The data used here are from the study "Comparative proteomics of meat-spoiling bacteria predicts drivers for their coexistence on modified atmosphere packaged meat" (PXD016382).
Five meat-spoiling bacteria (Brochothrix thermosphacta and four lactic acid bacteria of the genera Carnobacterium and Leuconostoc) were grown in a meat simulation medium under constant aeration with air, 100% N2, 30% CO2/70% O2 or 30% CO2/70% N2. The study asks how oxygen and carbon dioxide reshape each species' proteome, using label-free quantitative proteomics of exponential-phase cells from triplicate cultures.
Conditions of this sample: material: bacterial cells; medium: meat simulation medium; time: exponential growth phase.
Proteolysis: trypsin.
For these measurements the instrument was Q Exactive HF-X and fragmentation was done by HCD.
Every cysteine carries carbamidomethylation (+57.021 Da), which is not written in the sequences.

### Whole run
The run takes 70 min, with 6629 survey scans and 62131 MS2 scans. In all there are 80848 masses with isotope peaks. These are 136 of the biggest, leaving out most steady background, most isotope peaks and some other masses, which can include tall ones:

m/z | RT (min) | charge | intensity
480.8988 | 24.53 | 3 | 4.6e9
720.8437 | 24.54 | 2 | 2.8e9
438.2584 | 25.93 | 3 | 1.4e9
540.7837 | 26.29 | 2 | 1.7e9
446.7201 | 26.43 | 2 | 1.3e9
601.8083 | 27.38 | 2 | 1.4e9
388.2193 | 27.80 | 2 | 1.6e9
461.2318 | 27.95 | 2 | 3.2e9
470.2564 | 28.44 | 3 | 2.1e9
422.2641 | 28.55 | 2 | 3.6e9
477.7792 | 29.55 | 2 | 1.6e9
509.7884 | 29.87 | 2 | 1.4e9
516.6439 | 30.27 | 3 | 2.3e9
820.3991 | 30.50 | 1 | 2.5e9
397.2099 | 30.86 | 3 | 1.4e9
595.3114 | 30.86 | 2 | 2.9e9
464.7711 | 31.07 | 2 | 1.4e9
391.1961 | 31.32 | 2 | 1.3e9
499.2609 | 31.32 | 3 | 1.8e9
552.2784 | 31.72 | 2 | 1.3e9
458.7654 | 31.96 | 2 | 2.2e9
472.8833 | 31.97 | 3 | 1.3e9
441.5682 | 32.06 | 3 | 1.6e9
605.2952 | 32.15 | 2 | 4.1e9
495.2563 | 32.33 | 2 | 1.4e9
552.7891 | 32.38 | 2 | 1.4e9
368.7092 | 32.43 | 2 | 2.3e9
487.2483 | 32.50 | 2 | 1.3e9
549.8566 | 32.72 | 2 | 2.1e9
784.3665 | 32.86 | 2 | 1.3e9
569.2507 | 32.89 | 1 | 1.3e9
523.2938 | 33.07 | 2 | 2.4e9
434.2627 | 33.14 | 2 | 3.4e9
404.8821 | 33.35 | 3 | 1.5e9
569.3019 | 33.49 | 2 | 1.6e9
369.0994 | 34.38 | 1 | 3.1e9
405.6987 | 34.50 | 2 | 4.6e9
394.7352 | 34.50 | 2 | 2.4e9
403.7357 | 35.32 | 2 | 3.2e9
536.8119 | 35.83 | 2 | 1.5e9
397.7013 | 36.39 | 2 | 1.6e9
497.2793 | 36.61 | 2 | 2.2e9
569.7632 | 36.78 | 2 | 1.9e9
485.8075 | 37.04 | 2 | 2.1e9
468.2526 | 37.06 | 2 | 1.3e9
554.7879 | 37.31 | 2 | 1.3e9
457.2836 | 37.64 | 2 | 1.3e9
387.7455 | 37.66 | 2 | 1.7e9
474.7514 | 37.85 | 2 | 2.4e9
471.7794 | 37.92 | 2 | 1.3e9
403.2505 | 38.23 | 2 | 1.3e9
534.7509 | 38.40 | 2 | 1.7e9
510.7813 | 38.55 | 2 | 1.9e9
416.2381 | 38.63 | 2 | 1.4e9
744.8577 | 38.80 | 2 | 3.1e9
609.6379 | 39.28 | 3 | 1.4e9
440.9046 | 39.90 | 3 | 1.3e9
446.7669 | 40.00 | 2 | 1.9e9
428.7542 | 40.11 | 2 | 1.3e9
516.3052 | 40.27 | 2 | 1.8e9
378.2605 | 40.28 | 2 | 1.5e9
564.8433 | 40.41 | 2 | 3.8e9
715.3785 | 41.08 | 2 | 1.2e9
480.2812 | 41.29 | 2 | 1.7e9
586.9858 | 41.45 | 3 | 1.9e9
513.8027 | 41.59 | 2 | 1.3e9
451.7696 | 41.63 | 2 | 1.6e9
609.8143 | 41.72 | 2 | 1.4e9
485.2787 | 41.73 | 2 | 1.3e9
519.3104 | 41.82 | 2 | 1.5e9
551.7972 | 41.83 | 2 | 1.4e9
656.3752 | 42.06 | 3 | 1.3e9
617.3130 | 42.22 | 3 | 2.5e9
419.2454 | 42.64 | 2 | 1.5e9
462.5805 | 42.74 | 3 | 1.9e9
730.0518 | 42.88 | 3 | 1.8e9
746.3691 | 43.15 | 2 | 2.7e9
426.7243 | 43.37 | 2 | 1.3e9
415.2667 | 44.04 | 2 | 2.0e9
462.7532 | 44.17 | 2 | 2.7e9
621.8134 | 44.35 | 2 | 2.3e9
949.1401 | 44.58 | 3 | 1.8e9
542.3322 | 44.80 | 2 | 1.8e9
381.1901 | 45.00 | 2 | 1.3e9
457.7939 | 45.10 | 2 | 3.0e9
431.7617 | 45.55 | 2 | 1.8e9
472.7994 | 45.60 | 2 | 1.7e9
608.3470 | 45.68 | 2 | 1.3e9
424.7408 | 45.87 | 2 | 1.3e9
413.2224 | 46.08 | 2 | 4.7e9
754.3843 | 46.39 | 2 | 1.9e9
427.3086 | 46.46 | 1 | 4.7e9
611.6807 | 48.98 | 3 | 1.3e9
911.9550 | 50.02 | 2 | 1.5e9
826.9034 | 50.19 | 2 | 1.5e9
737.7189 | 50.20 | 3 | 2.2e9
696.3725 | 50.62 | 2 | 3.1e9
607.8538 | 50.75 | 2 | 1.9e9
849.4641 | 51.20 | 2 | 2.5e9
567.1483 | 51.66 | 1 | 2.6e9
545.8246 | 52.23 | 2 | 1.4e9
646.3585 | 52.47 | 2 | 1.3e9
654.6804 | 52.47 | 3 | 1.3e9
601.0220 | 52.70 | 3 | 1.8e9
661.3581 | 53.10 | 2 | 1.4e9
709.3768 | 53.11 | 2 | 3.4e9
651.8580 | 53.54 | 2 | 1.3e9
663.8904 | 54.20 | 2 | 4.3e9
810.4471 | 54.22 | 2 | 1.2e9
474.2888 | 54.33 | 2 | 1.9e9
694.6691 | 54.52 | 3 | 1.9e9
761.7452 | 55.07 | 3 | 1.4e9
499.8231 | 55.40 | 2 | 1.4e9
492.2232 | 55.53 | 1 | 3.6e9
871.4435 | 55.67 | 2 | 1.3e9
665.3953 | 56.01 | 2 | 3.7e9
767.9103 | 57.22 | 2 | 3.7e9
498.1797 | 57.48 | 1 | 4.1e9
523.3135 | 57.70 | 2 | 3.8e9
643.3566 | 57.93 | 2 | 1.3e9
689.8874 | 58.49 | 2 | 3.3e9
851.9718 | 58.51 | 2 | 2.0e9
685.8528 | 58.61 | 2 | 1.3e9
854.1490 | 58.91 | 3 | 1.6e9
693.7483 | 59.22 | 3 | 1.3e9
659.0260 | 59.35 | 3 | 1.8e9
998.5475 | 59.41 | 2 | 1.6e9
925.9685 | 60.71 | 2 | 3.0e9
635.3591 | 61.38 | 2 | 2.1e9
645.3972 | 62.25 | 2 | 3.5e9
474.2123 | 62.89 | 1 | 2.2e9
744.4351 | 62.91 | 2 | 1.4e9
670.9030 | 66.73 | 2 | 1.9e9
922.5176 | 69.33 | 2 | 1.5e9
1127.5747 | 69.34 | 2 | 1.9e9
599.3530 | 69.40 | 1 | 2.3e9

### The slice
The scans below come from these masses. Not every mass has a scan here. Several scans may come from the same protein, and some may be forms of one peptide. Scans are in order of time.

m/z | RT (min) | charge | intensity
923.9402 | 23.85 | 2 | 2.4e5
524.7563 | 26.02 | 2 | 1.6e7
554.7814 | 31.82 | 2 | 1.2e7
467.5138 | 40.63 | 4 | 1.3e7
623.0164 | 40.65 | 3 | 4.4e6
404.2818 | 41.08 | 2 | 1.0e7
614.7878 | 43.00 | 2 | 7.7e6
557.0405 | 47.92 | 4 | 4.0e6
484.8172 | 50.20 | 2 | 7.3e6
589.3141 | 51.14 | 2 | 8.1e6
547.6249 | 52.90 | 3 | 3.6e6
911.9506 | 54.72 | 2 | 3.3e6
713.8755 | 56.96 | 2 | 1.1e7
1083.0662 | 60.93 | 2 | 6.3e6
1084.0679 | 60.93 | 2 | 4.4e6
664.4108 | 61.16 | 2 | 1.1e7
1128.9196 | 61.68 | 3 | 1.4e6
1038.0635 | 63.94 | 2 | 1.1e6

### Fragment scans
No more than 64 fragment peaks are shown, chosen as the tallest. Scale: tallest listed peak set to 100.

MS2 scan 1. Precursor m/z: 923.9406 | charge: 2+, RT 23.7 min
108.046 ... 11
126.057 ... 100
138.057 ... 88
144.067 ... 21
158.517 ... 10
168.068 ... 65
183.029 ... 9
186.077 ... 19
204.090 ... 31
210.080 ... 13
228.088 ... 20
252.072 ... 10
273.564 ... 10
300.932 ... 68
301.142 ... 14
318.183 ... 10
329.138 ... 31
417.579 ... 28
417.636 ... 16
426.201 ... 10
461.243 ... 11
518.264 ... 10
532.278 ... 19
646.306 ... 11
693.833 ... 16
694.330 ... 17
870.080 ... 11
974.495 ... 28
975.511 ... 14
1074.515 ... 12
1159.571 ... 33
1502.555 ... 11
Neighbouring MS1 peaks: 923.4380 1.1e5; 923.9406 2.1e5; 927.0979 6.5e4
Possible sequences: no peptide assigned

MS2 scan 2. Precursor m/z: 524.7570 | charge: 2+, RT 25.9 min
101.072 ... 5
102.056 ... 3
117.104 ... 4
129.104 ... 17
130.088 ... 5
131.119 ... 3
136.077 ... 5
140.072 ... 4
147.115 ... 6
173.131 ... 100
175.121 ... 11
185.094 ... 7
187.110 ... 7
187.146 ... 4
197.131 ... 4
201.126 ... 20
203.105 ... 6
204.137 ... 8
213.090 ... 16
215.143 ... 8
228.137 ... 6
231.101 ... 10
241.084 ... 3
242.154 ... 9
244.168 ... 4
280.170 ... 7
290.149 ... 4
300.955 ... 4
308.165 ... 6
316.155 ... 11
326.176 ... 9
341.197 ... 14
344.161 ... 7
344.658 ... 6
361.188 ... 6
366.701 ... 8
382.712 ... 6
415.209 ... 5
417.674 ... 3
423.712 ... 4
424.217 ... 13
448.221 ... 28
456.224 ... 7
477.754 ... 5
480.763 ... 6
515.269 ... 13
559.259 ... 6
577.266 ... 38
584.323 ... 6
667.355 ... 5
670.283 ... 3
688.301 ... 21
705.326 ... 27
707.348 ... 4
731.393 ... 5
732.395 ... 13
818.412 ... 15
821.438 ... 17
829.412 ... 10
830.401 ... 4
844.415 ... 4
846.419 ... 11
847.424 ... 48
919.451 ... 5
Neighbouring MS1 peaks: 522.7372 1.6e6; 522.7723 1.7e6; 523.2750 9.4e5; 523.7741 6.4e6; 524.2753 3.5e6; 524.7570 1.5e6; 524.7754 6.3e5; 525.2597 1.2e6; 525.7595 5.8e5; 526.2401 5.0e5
Possible sequences:
#1 ETLQESADR (99%)
From: Cysteine protease StiP family protein (RAK27_13165, A0AAW9JSV1)
Assignments:
175.121 → y1 +R
290.149 → y2 +D
361.188 → y3 +A
448.221 → y4 +S
577.266 → y5 +E
705.326 → y6 +Q
818.412 → y7 +L
231.101 → b2 +ET
344.161 → y3-NH3
559.259 → y5-H2O
688.301 → y6-NH3
213.090 → b2-H2O
326.176 → b3-H2O
102.056 → a1
203.105 → a2
101.072 → imm Q
Likely co-fragmented peptide: SIDFKDHGK (2+), giving y1 147.115, b2 201.126, y2 204.137, b3 316.155, y3 341.197, y4 456.224, y5 584.323, y6 731.393, y7 846.419

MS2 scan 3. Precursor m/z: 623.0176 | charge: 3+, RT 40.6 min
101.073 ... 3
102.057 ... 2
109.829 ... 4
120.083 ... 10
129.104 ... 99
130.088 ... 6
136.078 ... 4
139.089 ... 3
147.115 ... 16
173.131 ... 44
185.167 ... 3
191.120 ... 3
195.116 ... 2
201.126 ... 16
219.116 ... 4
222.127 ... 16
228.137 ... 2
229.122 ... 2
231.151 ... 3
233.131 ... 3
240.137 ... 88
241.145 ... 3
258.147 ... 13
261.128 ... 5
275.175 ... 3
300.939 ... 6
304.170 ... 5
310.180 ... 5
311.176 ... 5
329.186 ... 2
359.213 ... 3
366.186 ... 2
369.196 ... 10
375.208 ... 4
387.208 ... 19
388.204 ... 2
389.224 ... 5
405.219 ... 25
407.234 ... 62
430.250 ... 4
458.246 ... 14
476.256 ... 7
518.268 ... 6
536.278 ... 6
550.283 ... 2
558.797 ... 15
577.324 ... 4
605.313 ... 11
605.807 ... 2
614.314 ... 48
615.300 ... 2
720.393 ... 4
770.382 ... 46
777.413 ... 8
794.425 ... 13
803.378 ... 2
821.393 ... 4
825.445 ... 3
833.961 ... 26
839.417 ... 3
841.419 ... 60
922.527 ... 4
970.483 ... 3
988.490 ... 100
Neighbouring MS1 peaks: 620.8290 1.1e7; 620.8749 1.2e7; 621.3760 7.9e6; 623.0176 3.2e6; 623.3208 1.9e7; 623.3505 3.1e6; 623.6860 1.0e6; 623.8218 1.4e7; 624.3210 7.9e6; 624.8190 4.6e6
Possible sequences:
#1 TVLNEQFIKPGEVHGAK (99%)
From: Cysteine protease StiP family protein (RAK27_13165, A0AAW9JSV1)
Assignments:
147.115 → y1 +K
275.175 → y3 +GA
794.425 → y8
922.527 → y9 +K
720.393 → y13++
777.413 → y14++ +N
833.961 → y15++ +L
201.126 → b2 +TV
825.445 → b15++
129.104 → y1-H2O
130.088 → y1-NH3
258.147 → y3-NH3
577.324 → b10-NH3++
173.131 → a2
101.073 → imm Q
102.057 → imm E
120.083 → imm F

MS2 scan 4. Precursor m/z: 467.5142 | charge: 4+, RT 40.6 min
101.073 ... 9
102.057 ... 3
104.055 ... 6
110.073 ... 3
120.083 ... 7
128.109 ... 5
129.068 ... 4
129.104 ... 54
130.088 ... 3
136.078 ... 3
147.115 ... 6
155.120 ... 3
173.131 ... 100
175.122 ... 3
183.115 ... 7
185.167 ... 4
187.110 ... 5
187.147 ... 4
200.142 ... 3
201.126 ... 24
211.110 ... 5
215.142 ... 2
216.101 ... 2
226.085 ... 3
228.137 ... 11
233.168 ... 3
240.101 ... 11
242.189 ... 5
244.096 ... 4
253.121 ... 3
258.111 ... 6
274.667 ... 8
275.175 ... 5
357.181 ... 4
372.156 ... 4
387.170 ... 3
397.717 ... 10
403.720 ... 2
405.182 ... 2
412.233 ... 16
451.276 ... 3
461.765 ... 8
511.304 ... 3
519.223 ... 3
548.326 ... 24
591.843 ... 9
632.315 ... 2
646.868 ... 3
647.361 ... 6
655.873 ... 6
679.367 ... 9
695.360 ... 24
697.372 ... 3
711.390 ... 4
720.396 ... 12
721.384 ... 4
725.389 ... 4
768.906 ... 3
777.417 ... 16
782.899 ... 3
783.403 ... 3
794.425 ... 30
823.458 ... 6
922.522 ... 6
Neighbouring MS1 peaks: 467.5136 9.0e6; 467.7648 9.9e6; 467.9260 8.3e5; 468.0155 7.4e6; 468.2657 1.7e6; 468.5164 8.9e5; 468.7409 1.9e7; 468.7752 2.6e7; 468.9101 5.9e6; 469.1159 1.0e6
Same neutral mass as scan 3, in a different charge state and at about the same time. Shared peaks include that scan's b2, y1, y3, y8, y9, y13++ and y14++.
Possible sequences:
#1 TVLNEQFIKPGEVHGAK (99%)
From: Cysteine protease StiP family protein (RAK27_13165, A0AAW9JSV1)
Assignments:
147.115 → y1 +K
275.175 → y3 +GA
412.233 → y4 +H
511.304 → y5 +V
697.372 → y7 +GE
794.425 → y8 +P
397.717 → y8++
922.522 → y9 +K
461.765 → y9++
591.843 → y11++ +FI
655.873 → y12++ +Q
720.396 → y13++ +E
777.417 → y14++ +N
201.126 → b2 +TV
129.104 → y1-H2O
130.088 → y1-NH3
200.142 → y2-H2O
679.367 → y7-H2O
646.868 → y12-H2O++
647.361 → y12-NH3++
711.390 → y13-H2O++
768.906 → y14-NH3++
183.115 → b2-H2O
173.131 → a2
129.068 → int(GA)
216.101 → int(NE-CO)
226.085 → int(NE-H2O)
228.137 → int(LN)
240.101 → int(EQ-H2O)
242.189 → int(IK)
244.096 → int(NE)
258.111 → int(EQ)
357.181 → int(LNE)
372.156 → int(NEQ)
387.170 → int(EQF-H2O)
405.182 → int(EQF)
519.223 → int(NEQF)
101.073 → imm Q
102.057 → imm E
110.073 → imm H
120.083 → imm F

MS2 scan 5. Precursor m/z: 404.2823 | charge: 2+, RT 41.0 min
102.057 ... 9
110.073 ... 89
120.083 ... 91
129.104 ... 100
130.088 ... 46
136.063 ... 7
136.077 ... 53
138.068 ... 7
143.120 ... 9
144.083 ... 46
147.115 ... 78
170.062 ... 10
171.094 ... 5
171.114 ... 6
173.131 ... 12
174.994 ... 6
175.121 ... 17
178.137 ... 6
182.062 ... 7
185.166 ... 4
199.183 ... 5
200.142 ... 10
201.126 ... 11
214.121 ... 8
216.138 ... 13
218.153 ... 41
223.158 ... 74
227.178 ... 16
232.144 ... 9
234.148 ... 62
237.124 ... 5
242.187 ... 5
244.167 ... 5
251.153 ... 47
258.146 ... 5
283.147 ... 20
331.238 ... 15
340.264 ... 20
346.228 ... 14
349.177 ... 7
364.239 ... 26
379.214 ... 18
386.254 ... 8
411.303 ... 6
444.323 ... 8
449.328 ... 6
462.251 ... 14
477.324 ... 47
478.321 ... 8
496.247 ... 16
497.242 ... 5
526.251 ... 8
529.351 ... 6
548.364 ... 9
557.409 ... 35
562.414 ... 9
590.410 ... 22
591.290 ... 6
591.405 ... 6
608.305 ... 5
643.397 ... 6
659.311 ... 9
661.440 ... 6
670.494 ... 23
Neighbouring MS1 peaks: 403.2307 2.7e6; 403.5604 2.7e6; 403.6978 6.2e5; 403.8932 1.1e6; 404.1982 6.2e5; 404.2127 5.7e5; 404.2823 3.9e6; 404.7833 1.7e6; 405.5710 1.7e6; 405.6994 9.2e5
Possible sequences:
#1 HILLLAK (99%)
From: Cysteine protease StiP family protein (RAK27_13165, A0AAW9JSV1)
Assignments:
147.115 → y1 +K
218.153 → y2 +A
331.238 → y3 +L
444.323 → y4 +L
557.409 → y5 +L
670.494 → y6 +I
251.153 → b2 +HI
364.239 → b3 +L
477.324 → b4 +L
590.410 → b5 +L
129.104 → y1-H2O
130.088 → y1-NH3
200.142 → y2-H2O
201.126 → y2-NH3
346.228 → b3-H2O
223.158 → a2
449.328 → a4
562.414 → a5
199.183 → int(IL-CO)
227.178 → int(IL)
340.264 → int(ILL)
411.303 → int(LLLA)
110.073 → imm H

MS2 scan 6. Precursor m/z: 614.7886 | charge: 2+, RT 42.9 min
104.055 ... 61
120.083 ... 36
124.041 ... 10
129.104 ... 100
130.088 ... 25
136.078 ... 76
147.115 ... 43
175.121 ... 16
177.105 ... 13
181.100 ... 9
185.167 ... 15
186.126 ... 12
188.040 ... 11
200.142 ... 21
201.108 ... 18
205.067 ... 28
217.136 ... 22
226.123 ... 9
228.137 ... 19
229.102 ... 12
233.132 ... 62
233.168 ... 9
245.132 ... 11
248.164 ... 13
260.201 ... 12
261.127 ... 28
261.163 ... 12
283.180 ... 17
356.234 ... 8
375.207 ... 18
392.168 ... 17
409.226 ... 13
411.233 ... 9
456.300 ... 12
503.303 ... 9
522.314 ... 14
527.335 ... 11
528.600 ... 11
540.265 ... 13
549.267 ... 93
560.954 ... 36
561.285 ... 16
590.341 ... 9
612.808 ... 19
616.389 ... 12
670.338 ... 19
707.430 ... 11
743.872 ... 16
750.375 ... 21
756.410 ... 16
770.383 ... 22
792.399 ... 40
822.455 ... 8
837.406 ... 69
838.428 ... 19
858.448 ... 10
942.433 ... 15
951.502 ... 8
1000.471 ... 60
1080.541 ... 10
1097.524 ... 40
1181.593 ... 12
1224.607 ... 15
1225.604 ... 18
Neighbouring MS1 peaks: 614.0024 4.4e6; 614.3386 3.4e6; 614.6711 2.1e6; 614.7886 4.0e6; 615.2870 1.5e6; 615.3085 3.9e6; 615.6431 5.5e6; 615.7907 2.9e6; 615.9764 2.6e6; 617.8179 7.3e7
Possible sequences:
#1 MPYSCCGLIK (99%)
From: Cysteine protease StiP family protein (RAK27_13165, A0AAW9JSV1)
Assignments:
147.115 → y1 +K
260.201 → y2 +I
590.341 → y5 +CGL
750.375 → y6 +C
837.406 → y7 +S
1000.471 → y8 +Y
1097.524 → y9 +P
549.267 → y9++
229.102 → b2 +MP
392.168 → b3 +Y
129.104 → y1-H2O
130.088 → y1-NH3
540.265 → y9-H2O++
201.108 → a2
104.055 → imm M
136.078 → imm Y
Likely co-fragmented peptide: YPPFSATEEDGKIYAR (3+), giving y1 175.121, b2 261.127, y3 409.226, y4 522.314, y6 707.430, y7 822.455, y8 951.502, y9 1080.541, y10 1181.593

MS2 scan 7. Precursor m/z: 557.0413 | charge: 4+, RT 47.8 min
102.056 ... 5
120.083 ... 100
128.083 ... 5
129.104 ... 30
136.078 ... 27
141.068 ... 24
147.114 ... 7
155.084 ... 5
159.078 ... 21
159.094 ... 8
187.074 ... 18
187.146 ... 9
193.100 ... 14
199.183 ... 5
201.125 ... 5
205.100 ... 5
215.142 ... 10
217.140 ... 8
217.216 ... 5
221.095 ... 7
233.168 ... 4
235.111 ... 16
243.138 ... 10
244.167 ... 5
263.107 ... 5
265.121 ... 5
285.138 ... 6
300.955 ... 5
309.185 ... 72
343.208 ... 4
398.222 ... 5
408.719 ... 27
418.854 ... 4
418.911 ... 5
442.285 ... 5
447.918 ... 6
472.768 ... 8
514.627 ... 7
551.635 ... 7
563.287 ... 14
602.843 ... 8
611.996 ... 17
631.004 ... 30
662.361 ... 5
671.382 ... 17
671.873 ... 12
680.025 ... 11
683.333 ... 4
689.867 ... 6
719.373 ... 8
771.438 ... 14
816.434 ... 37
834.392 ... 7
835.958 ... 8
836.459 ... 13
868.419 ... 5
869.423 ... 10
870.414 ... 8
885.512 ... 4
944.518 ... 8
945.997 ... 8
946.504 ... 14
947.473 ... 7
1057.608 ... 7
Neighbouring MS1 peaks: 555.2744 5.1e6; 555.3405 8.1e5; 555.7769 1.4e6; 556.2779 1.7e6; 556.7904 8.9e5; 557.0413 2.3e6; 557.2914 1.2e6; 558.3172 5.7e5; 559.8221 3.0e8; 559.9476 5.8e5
Possible sequences:
#1 ADFGYESIHFIKPGVGETTR picked at isotope +1 (99%)
From: Cysteine protease StiP family protein (RAK27_13165, A0AAW9JSV1)
Assignments:
563.287 → y5
719.373 → y7 +GV
816.434 → y8 +P
408.719 → y8++
944.518 → y9 +K
472.768 → y9++
1057.608 → y10 +I
602.843 → y11++ +F
671.382 → y12++ +H
447.918 → y12+++
771.438 → y14++ +SI
514.627 → y14+++
835.958 → y15++ +E
611.996 → y16+++ +Y
945.997 → y17++ +G
631.004 → y17+++
680.025 → y18+++ +F
187.074 → b2 +AD
662.361 → y12-H2O++
159.078 → a2
155.084 → int(PG)
193.100 → int(GY-CO)
201.125 → int(SI)
205.100 → int(FG)
221.095 → int(GY)
235.111 → int(DF-CO)
263.107 → int(DF)
285.138 → int(HF)
398.222 → int(IHF)
102.056 → imm E
120.083 → imm F
136.078 → imm Y
836.459 → y15++ isotope
946.504 → y17++ isotope

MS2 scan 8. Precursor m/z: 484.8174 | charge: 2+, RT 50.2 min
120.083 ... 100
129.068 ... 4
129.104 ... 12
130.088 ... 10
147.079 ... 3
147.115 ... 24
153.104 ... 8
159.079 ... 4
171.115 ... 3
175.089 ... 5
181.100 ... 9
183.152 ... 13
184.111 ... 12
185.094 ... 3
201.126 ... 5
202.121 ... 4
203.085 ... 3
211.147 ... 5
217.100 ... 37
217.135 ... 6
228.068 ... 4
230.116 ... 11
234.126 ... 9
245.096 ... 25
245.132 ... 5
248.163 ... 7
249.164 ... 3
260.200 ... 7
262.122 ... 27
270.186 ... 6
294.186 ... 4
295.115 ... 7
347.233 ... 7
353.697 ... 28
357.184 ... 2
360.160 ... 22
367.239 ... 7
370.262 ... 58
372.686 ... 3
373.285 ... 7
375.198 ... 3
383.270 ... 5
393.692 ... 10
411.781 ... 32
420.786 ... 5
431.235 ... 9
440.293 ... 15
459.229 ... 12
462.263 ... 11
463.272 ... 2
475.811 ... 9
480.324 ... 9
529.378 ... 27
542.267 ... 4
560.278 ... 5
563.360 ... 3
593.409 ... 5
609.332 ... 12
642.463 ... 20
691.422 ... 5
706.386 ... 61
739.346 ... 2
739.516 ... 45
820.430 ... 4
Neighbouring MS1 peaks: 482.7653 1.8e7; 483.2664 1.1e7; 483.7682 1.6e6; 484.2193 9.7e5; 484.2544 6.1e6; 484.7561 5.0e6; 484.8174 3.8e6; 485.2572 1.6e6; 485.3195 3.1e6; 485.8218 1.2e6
Possible sequences:
#1 AGTPIGVLIK (99%)
From: Cysteine protease StiP family protein (RAK27_13165, A0AAW9JSV1)
Assignments:
147.115 → y1 +K
260.200 → y2 +I
373.285 → y3 +L
529.378 → y5 +GV
642.463 → y6 +I
739.516 → y7 +P
370.262 → y7++
420.786 → y8++ +T
129.068 → b2 +AG
230.116 → b3 +T
129.104 → y1-H2O
130.088 → y1-NH3
411.781 → y8-H2O++
440.293 → y9-H2O++
691.422 → b8-H2O
202.121 → a3
475.811 → precursor-H2O++
270.186 → int(IGV)
367.239 → int(PIGV)
383.270 → int(IGVL)
480.324 → int(PIGVL)
593.409 → int(PIGVLI)
Likely co-fragmented peptide: FNPFDVTK (2+), giving y2 248.163, b2 262.122, y3 347.233, y4 462.263, y5 609.332, y6 706.386, y7 820.430

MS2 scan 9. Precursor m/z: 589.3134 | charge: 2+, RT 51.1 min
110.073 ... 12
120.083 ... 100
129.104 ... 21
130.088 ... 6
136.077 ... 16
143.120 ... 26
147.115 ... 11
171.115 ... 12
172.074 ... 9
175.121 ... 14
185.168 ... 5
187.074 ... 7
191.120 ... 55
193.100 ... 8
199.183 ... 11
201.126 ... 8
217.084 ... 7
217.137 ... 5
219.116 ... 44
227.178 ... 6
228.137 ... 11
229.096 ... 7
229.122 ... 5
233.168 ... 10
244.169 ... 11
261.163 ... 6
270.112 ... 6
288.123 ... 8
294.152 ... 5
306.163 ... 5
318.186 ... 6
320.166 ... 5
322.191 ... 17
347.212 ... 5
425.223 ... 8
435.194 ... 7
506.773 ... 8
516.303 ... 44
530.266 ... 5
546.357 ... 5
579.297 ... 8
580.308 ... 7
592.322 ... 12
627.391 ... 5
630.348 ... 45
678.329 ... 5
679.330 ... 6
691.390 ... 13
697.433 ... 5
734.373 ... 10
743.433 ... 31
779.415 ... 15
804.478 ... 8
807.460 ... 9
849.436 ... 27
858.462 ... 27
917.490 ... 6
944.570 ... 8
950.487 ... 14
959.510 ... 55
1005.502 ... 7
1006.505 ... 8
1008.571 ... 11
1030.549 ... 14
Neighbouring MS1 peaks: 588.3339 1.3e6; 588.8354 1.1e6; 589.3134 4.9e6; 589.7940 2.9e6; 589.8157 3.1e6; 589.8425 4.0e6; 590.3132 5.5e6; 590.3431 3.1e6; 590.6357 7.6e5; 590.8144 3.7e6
Possible sequences:
#1 FATDINPLMR (99%)
From: 3'-5' exonuclease DinG (dinG, A0AAW9K8G3)
Assignments:
175.121 → y1 +R
306.163 → y2 +M
516.303 → y4 +PL
630.348 → y5 +N
743.433 → y6 +I
858.462 → y7 +D
959.510 → y8 +T
1030.549 → y9 +A
219.116 → b2 +FA
320.166 → b3 +T
435.194 → b4 +D
506.773 → y9-H2O++
530.266 → b5-H2O
191.120 → a2
580.308 → precursor-H2O++
201.126 → int(DI-CO)
217.084 → int(TD)
229.122 → int(DI)
270.112 → int(ATD-H2O)
288.123 → int(ATD)
120.083 → imm F
Likely co-fragmented peptide: AVGFLVGQIM(ox)K (2+), giving y1 147.115, b2 171.115, b3 228.137, y2 294.152, y5 592.322, y6 691.390, y7 804.478, y9 1008.571

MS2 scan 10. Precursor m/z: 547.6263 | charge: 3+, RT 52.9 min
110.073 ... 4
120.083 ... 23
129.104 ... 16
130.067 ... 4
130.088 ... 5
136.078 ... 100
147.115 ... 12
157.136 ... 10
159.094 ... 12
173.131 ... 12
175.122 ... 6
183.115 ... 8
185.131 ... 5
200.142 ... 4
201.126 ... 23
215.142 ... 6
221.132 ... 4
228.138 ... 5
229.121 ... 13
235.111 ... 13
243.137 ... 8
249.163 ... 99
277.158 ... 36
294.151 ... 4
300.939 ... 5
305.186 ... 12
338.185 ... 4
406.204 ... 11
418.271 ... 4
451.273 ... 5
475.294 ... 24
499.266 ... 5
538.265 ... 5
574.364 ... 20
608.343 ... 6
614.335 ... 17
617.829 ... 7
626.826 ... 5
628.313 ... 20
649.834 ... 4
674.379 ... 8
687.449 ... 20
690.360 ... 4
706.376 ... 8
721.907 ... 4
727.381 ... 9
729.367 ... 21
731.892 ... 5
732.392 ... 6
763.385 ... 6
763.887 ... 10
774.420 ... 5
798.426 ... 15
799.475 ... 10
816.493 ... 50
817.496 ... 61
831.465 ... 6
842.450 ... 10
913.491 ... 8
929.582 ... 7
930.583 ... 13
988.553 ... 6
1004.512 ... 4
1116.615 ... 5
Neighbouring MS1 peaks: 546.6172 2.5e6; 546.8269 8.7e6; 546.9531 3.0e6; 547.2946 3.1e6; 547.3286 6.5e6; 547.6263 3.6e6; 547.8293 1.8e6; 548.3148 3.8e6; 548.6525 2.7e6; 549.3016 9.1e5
Possible sequences:
#1 GRGIDEVALDYIYR picked at isotope +1 (99%)
From: Cysteine protease StiP family protein (RAK27_13165, A0AAW9JSV1)
Assignments:
175.122 → y1 +R
338.185 → y2 +Y
451.273 → y3 +I
614.335 → y4 +Y
729.367 → y5 +D
842.450 → y6 +L
913.491 → y7 +A
136.078 → b3++ +GRG
499.266 → b5 +ID
628.313 → b6 +E
727.381 → b7 +V
798.426 → b8 +A

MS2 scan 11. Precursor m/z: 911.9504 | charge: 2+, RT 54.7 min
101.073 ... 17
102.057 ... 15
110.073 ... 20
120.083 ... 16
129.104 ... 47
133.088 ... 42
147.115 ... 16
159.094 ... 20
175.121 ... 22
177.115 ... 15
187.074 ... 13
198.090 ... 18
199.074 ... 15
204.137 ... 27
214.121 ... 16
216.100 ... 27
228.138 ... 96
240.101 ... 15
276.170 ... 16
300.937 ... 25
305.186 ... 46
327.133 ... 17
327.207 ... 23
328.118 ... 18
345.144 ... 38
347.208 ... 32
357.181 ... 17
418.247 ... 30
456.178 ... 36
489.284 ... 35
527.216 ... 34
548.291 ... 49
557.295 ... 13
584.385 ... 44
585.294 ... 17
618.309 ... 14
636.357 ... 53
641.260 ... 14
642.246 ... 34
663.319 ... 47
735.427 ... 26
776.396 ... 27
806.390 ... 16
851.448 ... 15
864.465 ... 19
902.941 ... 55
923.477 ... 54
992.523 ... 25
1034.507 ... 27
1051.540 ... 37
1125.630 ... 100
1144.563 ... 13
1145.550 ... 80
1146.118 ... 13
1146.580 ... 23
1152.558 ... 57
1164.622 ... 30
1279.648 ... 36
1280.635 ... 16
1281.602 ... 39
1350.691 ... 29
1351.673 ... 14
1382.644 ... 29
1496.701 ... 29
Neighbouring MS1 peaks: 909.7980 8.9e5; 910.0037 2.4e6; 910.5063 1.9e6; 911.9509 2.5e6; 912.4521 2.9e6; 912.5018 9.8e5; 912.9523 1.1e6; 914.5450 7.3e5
Possible sequences:
#1 QSEQADIQFIDGWTGK (99%)
From: Cysteine protease StiP family protein (RAK27_13165, A0AAW9JSV1)
Assignments:
147.115 → y1 +K
204.137 → y2 +G
305.186 → y3 +T
548.291 → y5 +GW
663.319 → y6 +D
923.477 → y8 +FI
1051.540 → y9 +Q
1164.622 → y10 +I
1279.648 → y11 +D
1350.691 → y12 +A
216.100 → b2 +QS
345.144 → b3 +E
129.104 → y1-H2O
1034.507 → y9-NH3
198.090 → b2-H2O
199.074 → b2-NH3
327.133 → b3-H2O
328.118 → b3-NH3
456.178 → b4-NH3
527.216 → b5-NH3
641.260 → b6-H2O
642.246 → b6-NH3
101.073 → a1
902.941 → precursor-H2O++
187.074 → int(AD)
357.181 → int(DIQ)
102.057 → imm E
120.083 → imm F
159.094 → imm W
Likely co-fragmented peptide: INVNTECQEVFAAATR (2+), giving y1 175.121, b2 228.138, y2 276.170, b3 327.207, y3 347.208, y4 418.247, y5 489.284, y6 636.357, y7 735.427, y8 864.465, y9 992.523, y10 1152.558, y11 1281.602, y13 1496.701

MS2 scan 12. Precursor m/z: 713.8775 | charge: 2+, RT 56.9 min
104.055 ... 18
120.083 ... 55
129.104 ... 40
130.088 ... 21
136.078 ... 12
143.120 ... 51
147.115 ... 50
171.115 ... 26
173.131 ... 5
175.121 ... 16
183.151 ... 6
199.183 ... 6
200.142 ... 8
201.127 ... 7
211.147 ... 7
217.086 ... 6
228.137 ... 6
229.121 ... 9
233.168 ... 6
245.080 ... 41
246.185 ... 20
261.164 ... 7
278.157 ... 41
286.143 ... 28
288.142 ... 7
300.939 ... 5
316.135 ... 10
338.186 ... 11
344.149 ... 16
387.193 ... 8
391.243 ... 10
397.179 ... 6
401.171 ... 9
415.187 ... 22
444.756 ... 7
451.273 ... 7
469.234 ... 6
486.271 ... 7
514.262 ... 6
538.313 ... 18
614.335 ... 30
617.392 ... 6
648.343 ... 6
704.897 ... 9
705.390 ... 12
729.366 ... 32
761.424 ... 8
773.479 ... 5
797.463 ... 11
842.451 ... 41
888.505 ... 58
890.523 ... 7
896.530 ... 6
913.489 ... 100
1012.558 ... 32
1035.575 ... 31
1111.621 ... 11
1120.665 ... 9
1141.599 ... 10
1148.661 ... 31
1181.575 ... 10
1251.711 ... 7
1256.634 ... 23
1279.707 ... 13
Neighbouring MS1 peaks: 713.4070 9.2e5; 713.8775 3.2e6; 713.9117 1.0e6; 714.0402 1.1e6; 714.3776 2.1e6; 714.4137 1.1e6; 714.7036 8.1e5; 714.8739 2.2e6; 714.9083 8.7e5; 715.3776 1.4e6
Possible sequences:
#1 GIDEVALDYIYR (99%)
From: Cysteine protease StiP family protein (RAK27_13165, A0AAW9JSV1)
Assignments:
175.121 → y1 +R
338.186 → y2 +Y
451.273 → y3 +I
614.335 → y4 +Y
729.366 → y5 +D
842.451 → y6 +L
913.489 → y7 +A
1012.558 → y8 +V
1141.599 → y9 +E
1256.634 → y10 +D
171.115 → b2 +GI
286.143 → b3 +D
415.187 → b4 +E
514.262 → b5 +V
397.179 → b4-H2O
143.120 → a2
387.193 → a4
344.149 → int(DEV)
136.078 → imm Y
Likely co-fragmented peptide: RIALYGVDFLMK (2+), giving y1 147.115, y2 278.157, y3 391.243, y4 538.313, b7 773.479, b8 888.505, b9 1035.575, b10 1148.661, b11 1279.707

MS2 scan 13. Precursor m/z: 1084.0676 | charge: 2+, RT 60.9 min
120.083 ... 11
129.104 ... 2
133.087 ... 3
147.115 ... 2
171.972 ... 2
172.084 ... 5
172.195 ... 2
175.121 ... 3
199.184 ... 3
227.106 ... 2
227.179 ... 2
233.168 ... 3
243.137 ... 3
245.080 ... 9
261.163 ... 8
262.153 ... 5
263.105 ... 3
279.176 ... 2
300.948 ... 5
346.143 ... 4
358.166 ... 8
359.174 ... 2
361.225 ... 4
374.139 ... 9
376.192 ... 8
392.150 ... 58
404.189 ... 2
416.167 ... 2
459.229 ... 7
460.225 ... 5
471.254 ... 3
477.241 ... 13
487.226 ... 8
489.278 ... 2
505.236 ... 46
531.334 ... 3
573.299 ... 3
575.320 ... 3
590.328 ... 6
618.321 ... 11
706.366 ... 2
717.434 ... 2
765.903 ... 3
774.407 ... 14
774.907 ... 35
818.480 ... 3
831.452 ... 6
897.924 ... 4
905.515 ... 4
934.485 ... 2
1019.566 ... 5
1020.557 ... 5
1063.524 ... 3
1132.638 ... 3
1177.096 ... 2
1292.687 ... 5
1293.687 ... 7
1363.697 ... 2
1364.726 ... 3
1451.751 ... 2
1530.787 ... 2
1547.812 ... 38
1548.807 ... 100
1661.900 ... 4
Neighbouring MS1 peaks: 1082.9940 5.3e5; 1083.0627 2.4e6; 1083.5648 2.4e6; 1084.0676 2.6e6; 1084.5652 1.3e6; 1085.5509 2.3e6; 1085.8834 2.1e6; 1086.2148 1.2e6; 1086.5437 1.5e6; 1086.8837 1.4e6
Possible sequences:
#1 EDFLIPSACLNSTVSGLVSR picked at isotope +2 (99%)
From: Cysteine protease StiP family protein (RAK27_13165, A0AAW9JSV1)
Assignments:
175.121 → y1 +R
262.153 → y2 +S
361.225 → y3 +V
531.334 → y5 +GL
717.434 → y7 +VS
818.480 → y8 +T
905.515 → y9 +S
1019.566 → y10 +N
1132.638 → y11 +L
1292.687 → y12 +C
1363.697 → y13 +A
1547.812 → y15 +PS
774.407 → y15++
245.080 → b2 +ED
392.150 → b3 +F
505.236 → b4 +L
618.321 → b5 +I
1530.787 → y15-NH3
765.903 → y15-NH3++
374.139 → b3-H2O
487.226 → b4-H2O
477.241 → a4
590.328 → a5
199.184 → int(LI-CO)
227.179 → int(LI)
233.168 → int(FL-CO)
261.163 → int(FL)
263.105 → int(DF)
376.192 → int(DFL)
416.167 → int(PSAC)
489.278 → int(DFLI)
120.083 → imm F
774.907 → y15++ isotope
1293.687 → y12 isotope
1548.807 → y15 isotope

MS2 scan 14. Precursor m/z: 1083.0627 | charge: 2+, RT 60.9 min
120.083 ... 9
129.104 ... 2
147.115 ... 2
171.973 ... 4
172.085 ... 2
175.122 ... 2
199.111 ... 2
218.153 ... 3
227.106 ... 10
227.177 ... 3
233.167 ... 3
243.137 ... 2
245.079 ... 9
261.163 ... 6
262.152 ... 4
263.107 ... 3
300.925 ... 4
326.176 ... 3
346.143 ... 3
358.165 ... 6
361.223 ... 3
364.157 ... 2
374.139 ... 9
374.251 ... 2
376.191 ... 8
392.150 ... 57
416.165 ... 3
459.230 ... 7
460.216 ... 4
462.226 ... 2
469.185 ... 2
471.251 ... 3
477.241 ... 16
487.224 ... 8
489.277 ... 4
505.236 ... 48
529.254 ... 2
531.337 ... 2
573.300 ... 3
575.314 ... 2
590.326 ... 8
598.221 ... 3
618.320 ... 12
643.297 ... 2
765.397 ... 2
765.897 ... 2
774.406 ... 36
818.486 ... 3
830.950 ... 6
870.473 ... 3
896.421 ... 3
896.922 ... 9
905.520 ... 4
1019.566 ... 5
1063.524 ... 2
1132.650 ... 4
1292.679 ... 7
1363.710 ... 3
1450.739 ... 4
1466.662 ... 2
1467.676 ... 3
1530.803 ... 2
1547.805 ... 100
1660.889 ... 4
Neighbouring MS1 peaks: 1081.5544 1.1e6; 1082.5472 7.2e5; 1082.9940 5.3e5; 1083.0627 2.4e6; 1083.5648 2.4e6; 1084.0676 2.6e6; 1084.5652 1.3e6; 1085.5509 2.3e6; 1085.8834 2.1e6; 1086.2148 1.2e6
Possible sequences:
#1 EDFLIPSACLNSTVSGLVSR (99%)
From: Cysteine protease StiP family protein (RAK27_13165, A0AAW9JSV1)
Assignments:
175.122 → y1 +R
262.152 → y2 +S
361.223 → y3 +V
531.337 → y5 +GL
818.486 → y8 +TVS
905.520 → y9 +S
1019.566 → y10 +N
1132.650 → y11 +L
1292.679 → y12 +C
1363.710 → y13 +A
1450.739 → y14 +S
1547.805 → y15 +P
774.406 → y15++
1660.889 → y16 +I
830.950 → y16++
245.079 → b2 +ED
392.150 → b3 +F
505.236 → b4 +L
618.320 → b5 +I
765.397 → y15-H2O++
765.897 → y15-NH3++
374.139 → b3-H2O
487.224 → b4-H2O
364.157 → a3
477.241 → a4
590.326 → a5
227.177 → int(LI)
233.167 → int(FL-CO)
261.163 → int(FL)
263.107 → int(DF)
374.251 → int(FLI)
376.191 → int(DFL)
416.165 → int(PSAC)
489.277 → int(DFLI)
529.254 → int(PSACL)
643.297 → int(PSACLN)
120.083 → imm F

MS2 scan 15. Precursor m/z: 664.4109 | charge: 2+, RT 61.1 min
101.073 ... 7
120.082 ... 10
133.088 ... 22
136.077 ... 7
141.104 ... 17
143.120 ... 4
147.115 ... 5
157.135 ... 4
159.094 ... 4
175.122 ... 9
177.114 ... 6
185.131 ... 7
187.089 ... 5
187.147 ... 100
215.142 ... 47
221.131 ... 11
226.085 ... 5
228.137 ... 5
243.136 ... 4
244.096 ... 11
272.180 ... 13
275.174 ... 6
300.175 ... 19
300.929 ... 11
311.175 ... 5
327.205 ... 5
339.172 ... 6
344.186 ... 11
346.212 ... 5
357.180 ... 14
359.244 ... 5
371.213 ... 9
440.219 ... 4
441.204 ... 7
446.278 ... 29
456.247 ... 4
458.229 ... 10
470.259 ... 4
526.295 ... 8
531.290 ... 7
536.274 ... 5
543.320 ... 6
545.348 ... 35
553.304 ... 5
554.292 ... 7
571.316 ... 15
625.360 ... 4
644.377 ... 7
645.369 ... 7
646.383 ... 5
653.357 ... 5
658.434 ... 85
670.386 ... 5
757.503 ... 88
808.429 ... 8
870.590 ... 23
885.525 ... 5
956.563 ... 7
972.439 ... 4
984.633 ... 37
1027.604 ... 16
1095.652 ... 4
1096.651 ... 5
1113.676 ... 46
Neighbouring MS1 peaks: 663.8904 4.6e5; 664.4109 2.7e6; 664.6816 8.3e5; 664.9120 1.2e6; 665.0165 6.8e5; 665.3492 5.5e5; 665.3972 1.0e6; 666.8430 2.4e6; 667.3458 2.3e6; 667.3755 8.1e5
Possible sequences:
#1 TLENLVLVSLAR (99%)
From: Cysteine protease StiP family protein (RAK27_13165, A0AAW9JSV1)
Assignments:
175.122 → y1 +R
359.244 → y3 +LA
446.278 → y4 +S
545.348 → y5 +V
658.434 → y6 +L
757.503 → y7 +V
870.590 → y8 +L
984.633 → y9 +N
1113.676 → y10 +E
215.142 → b2 +TL
344.186 → b3 +E
458.229 → b4 +N
571.316 → b5 +L
670.386 → b6 +V
1096.651 → y10-NH3
440.219 → b4-H2O
441.204 → b4-NH3
553.304 → b5-H2O
554.292 → b5-NH3
653.357 → b6-NH3
187.147 → a2
543.320 → a5
157.135 → int(LA-CO)
185.131 → int(LA)
226.085 → int(EN-H2O)
228.137 → int(NL)
243.136 → int(LE)
244.096 → int(EN)
327.205 → int(NLV)
339.172 → int(LEN-H2O)
357.180 → int(LEN)

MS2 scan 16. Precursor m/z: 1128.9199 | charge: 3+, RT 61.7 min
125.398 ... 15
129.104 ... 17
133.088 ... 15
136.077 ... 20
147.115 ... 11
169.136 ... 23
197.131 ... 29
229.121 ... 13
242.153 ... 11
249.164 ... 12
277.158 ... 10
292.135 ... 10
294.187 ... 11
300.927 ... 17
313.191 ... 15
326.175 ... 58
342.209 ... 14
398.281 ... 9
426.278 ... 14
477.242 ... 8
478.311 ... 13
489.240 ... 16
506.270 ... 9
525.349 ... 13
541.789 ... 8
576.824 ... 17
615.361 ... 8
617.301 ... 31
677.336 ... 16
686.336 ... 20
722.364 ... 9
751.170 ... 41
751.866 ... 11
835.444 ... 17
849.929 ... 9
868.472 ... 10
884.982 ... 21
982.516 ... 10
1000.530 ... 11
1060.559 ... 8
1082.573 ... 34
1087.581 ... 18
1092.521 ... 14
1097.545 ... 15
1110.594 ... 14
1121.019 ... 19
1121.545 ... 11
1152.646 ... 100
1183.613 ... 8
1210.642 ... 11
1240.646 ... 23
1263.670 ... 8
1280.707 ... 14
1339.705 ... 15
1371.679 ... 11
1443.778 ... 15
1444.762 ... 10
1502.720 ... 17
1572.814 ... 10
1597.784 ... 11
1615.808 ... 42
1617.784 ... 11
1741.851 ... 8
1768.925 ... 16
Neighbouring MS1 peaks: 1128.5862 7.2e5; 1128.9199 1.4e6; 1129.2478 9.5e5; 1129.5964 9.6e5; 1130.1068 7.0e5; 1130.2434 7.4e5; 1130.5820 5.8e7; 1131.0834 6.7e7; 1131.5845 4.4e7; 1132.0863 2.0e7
Possible sequences:
#1 EVLIQNGTHYSEMLPVEYQPTAEYIALFK picked at isotope +1 (90%)
From: Cysteine protease StiP family protein (RAK27_13165, A0AAW9JSV1)
Assignments:
147.115 → y1 +K
294.187 → y2 +F
478.311 → y4 +AL
1152.646 → y10
576.824 → y10++
1280.707 → y11 +Q
1443.778 → y12 +Y
1572.814 → y13 +E
884.982 → y15++ +PV
229.121 → b2 +EV
342.209 → b3 +L
1371.679 → b12
686.336 → b12++
1502.720 → b13 +M
751.866 → b13++
1615.808 → b14 +L
129.104 → y1-H2O
277.158 → y2-NH3
677.336 → b12-H2O++
1597.784 → b14-H2O
326.175 → int(PVE)
477.242 → int(AEYI)
489.240 → int(PVEY)
617.301 → int(PVEYQ)
136.077 → imm Y

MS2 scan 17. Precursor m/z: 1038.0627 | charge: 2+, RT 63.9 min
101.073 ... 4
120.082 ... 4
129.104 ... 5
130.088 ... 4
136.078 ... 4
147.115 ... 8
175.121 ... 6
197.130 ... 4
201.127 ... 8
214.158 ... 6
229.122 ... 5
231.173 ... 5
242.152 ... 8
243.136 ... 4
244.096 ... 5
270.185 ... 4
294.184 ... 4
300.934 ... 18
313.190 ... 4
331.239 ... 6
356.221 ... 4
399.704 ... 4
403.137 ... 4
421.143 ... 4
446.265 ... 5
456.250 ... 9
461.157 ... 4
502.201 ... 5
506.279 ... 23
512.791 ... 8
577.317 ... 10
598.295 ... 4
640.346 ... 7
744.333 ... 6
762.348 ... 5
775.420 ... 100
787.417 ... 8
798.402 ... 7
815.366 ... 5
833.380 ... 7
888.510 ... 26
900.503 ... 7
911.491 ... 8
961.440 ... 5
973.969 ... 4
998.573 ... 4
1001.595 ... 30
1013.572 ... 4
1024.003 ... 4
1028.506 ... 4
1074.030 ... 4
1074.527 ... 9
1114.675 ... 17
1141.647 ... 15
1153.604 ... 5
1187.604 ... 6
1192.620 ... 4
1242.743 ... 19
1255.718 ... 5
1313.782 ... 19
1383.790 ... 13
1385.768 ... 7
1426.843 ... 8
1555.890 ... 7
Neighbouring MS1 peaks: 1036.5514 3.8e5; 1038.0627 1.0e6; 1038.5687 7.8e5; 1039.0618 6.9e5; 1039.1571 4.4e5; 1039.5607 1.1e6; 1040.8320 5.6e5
Possible sequences:
#1 GM(ox)DTVELAQILLPTAPSFR (99%)
From: 3'-5' exonuclease DinG (dinG, A0AAW9K8G3)
Assignments:
175.121 → y1 +R
506.279 → y4 +PSF
577.317 → y5 +A
775.420 → y7 +PT
888.510 → y8 +L
1001.595 → y9 +L
1114.675 → y10 +I
1242.743 → y11 +Q
1313.782 → y12 +A
1426.843 → y13 +L
1555.890 → y14 +E
421.143 → b4
762.348 → b7 +VEL
833.380 → b8 +A
961.440 → b9 +Q
1074.527 → b10 +I
1187.604 → b11 +L
403.137 → b4-H2O
502.201 → b5-H2O
744.333 → b7-H2O
815.366 → b8-H2O
201.127 → int(TV)
214.158 → int(QI-CO)
229.122 → int(VE)
242.152 → int(QI)
243.136 → int(EL)
313.190 → int(LAQ)
101.073 → imm Q
120.082 → imm F

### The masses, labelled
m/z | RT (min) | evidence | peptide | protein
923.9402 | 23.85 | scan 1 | unknown | -
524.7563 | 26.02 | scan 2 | ETLQESADR | Cysteine protease StiP family protein (A0AAW9JSV1)
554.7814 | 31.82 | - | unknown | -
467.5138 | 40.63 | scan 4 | TVLNEQFIKPGEVHGAK | Cysteine protease StiP family protein (A0AAW9JSV1)
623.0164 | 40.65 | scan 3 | TVLNEQFIKPGEVHGAK | Cysteine protease StiP family protein (A0AAW9JSV1)
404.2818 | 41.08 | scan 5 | HILLLAK | Cysteine protease StiP family protein (A0AAW9JSV1)
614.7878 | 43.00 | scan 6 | MPYSCCGLIK | Cysteine protease StiP family protein (A0AAW9JSV1)
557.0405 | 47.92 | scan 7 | ADFGYESIHFIKPGVGETTR picked at isotope +1 | Cysteine protease StiP family protein (A0AAW9JSV1)
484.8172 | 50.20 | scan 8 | AGTPIGVLIK | Cysteine protease StiP family protein (A0AAW9JSV1)
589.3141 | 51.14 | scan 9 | FATDINPLMR | dinG
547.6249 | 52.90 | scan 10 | GRGIDEVALDYIYR picked at isotope +1 | Cysteine protease StiP family protein (A0AAW9JSV1)
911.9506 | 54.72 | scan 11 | QSEQADIQFIDGWTGK | Cysteine protease StiP family protein (A0AAW9JSV1)
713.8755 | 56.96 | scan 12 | GIDEVALDYIYR | Cysteine protease StiP family protein (A0AAW9JSV1)
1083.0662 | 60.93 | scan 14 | EDFLIPSACLNSTVSGLVSR | Cysteine protease StiP family protein (A0AAW9JSV1)
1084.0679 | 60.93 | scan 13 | EDFLIPSACLNSTVSGLVSR picked at isotope +2 | Cysteine protease StiP family protein (A0AAW9JSV1)
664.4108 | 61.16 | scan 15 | TLENLVLVSLAR | Cysteine protease StiP family protein (A0AAW9JSV1)
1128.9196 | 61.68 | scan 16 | EVLIQNGTHYSEMLPVEYQPTAEYIALFK picked at isotope +1 | Cysteine protease StiP family protein (A0AAW9JSV1)
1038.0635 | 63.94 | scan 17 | GM(ox)DTVELAQILLPTAPSFR | dinG

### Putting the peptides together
- Scans 2, 3, 4, 5, 6, 7, 8, 10, 11, 12, 13, 14, 15 and 16: 12 peptides of Cysteine protease StiP family protein (RAK27_13165, A0AAW9JSV1). These scans cover residues 34-71, 98-119, 140-169, 215-251, 310-329, 351-357 and 369-378 of its 386 residues.
- Scans 9 and 17: 2 peptides of 3'-5' exonuclease DinG (dinG, A0AAW9K8G3). These scans cover residues 45-54 and 120-138 of its 935 residues.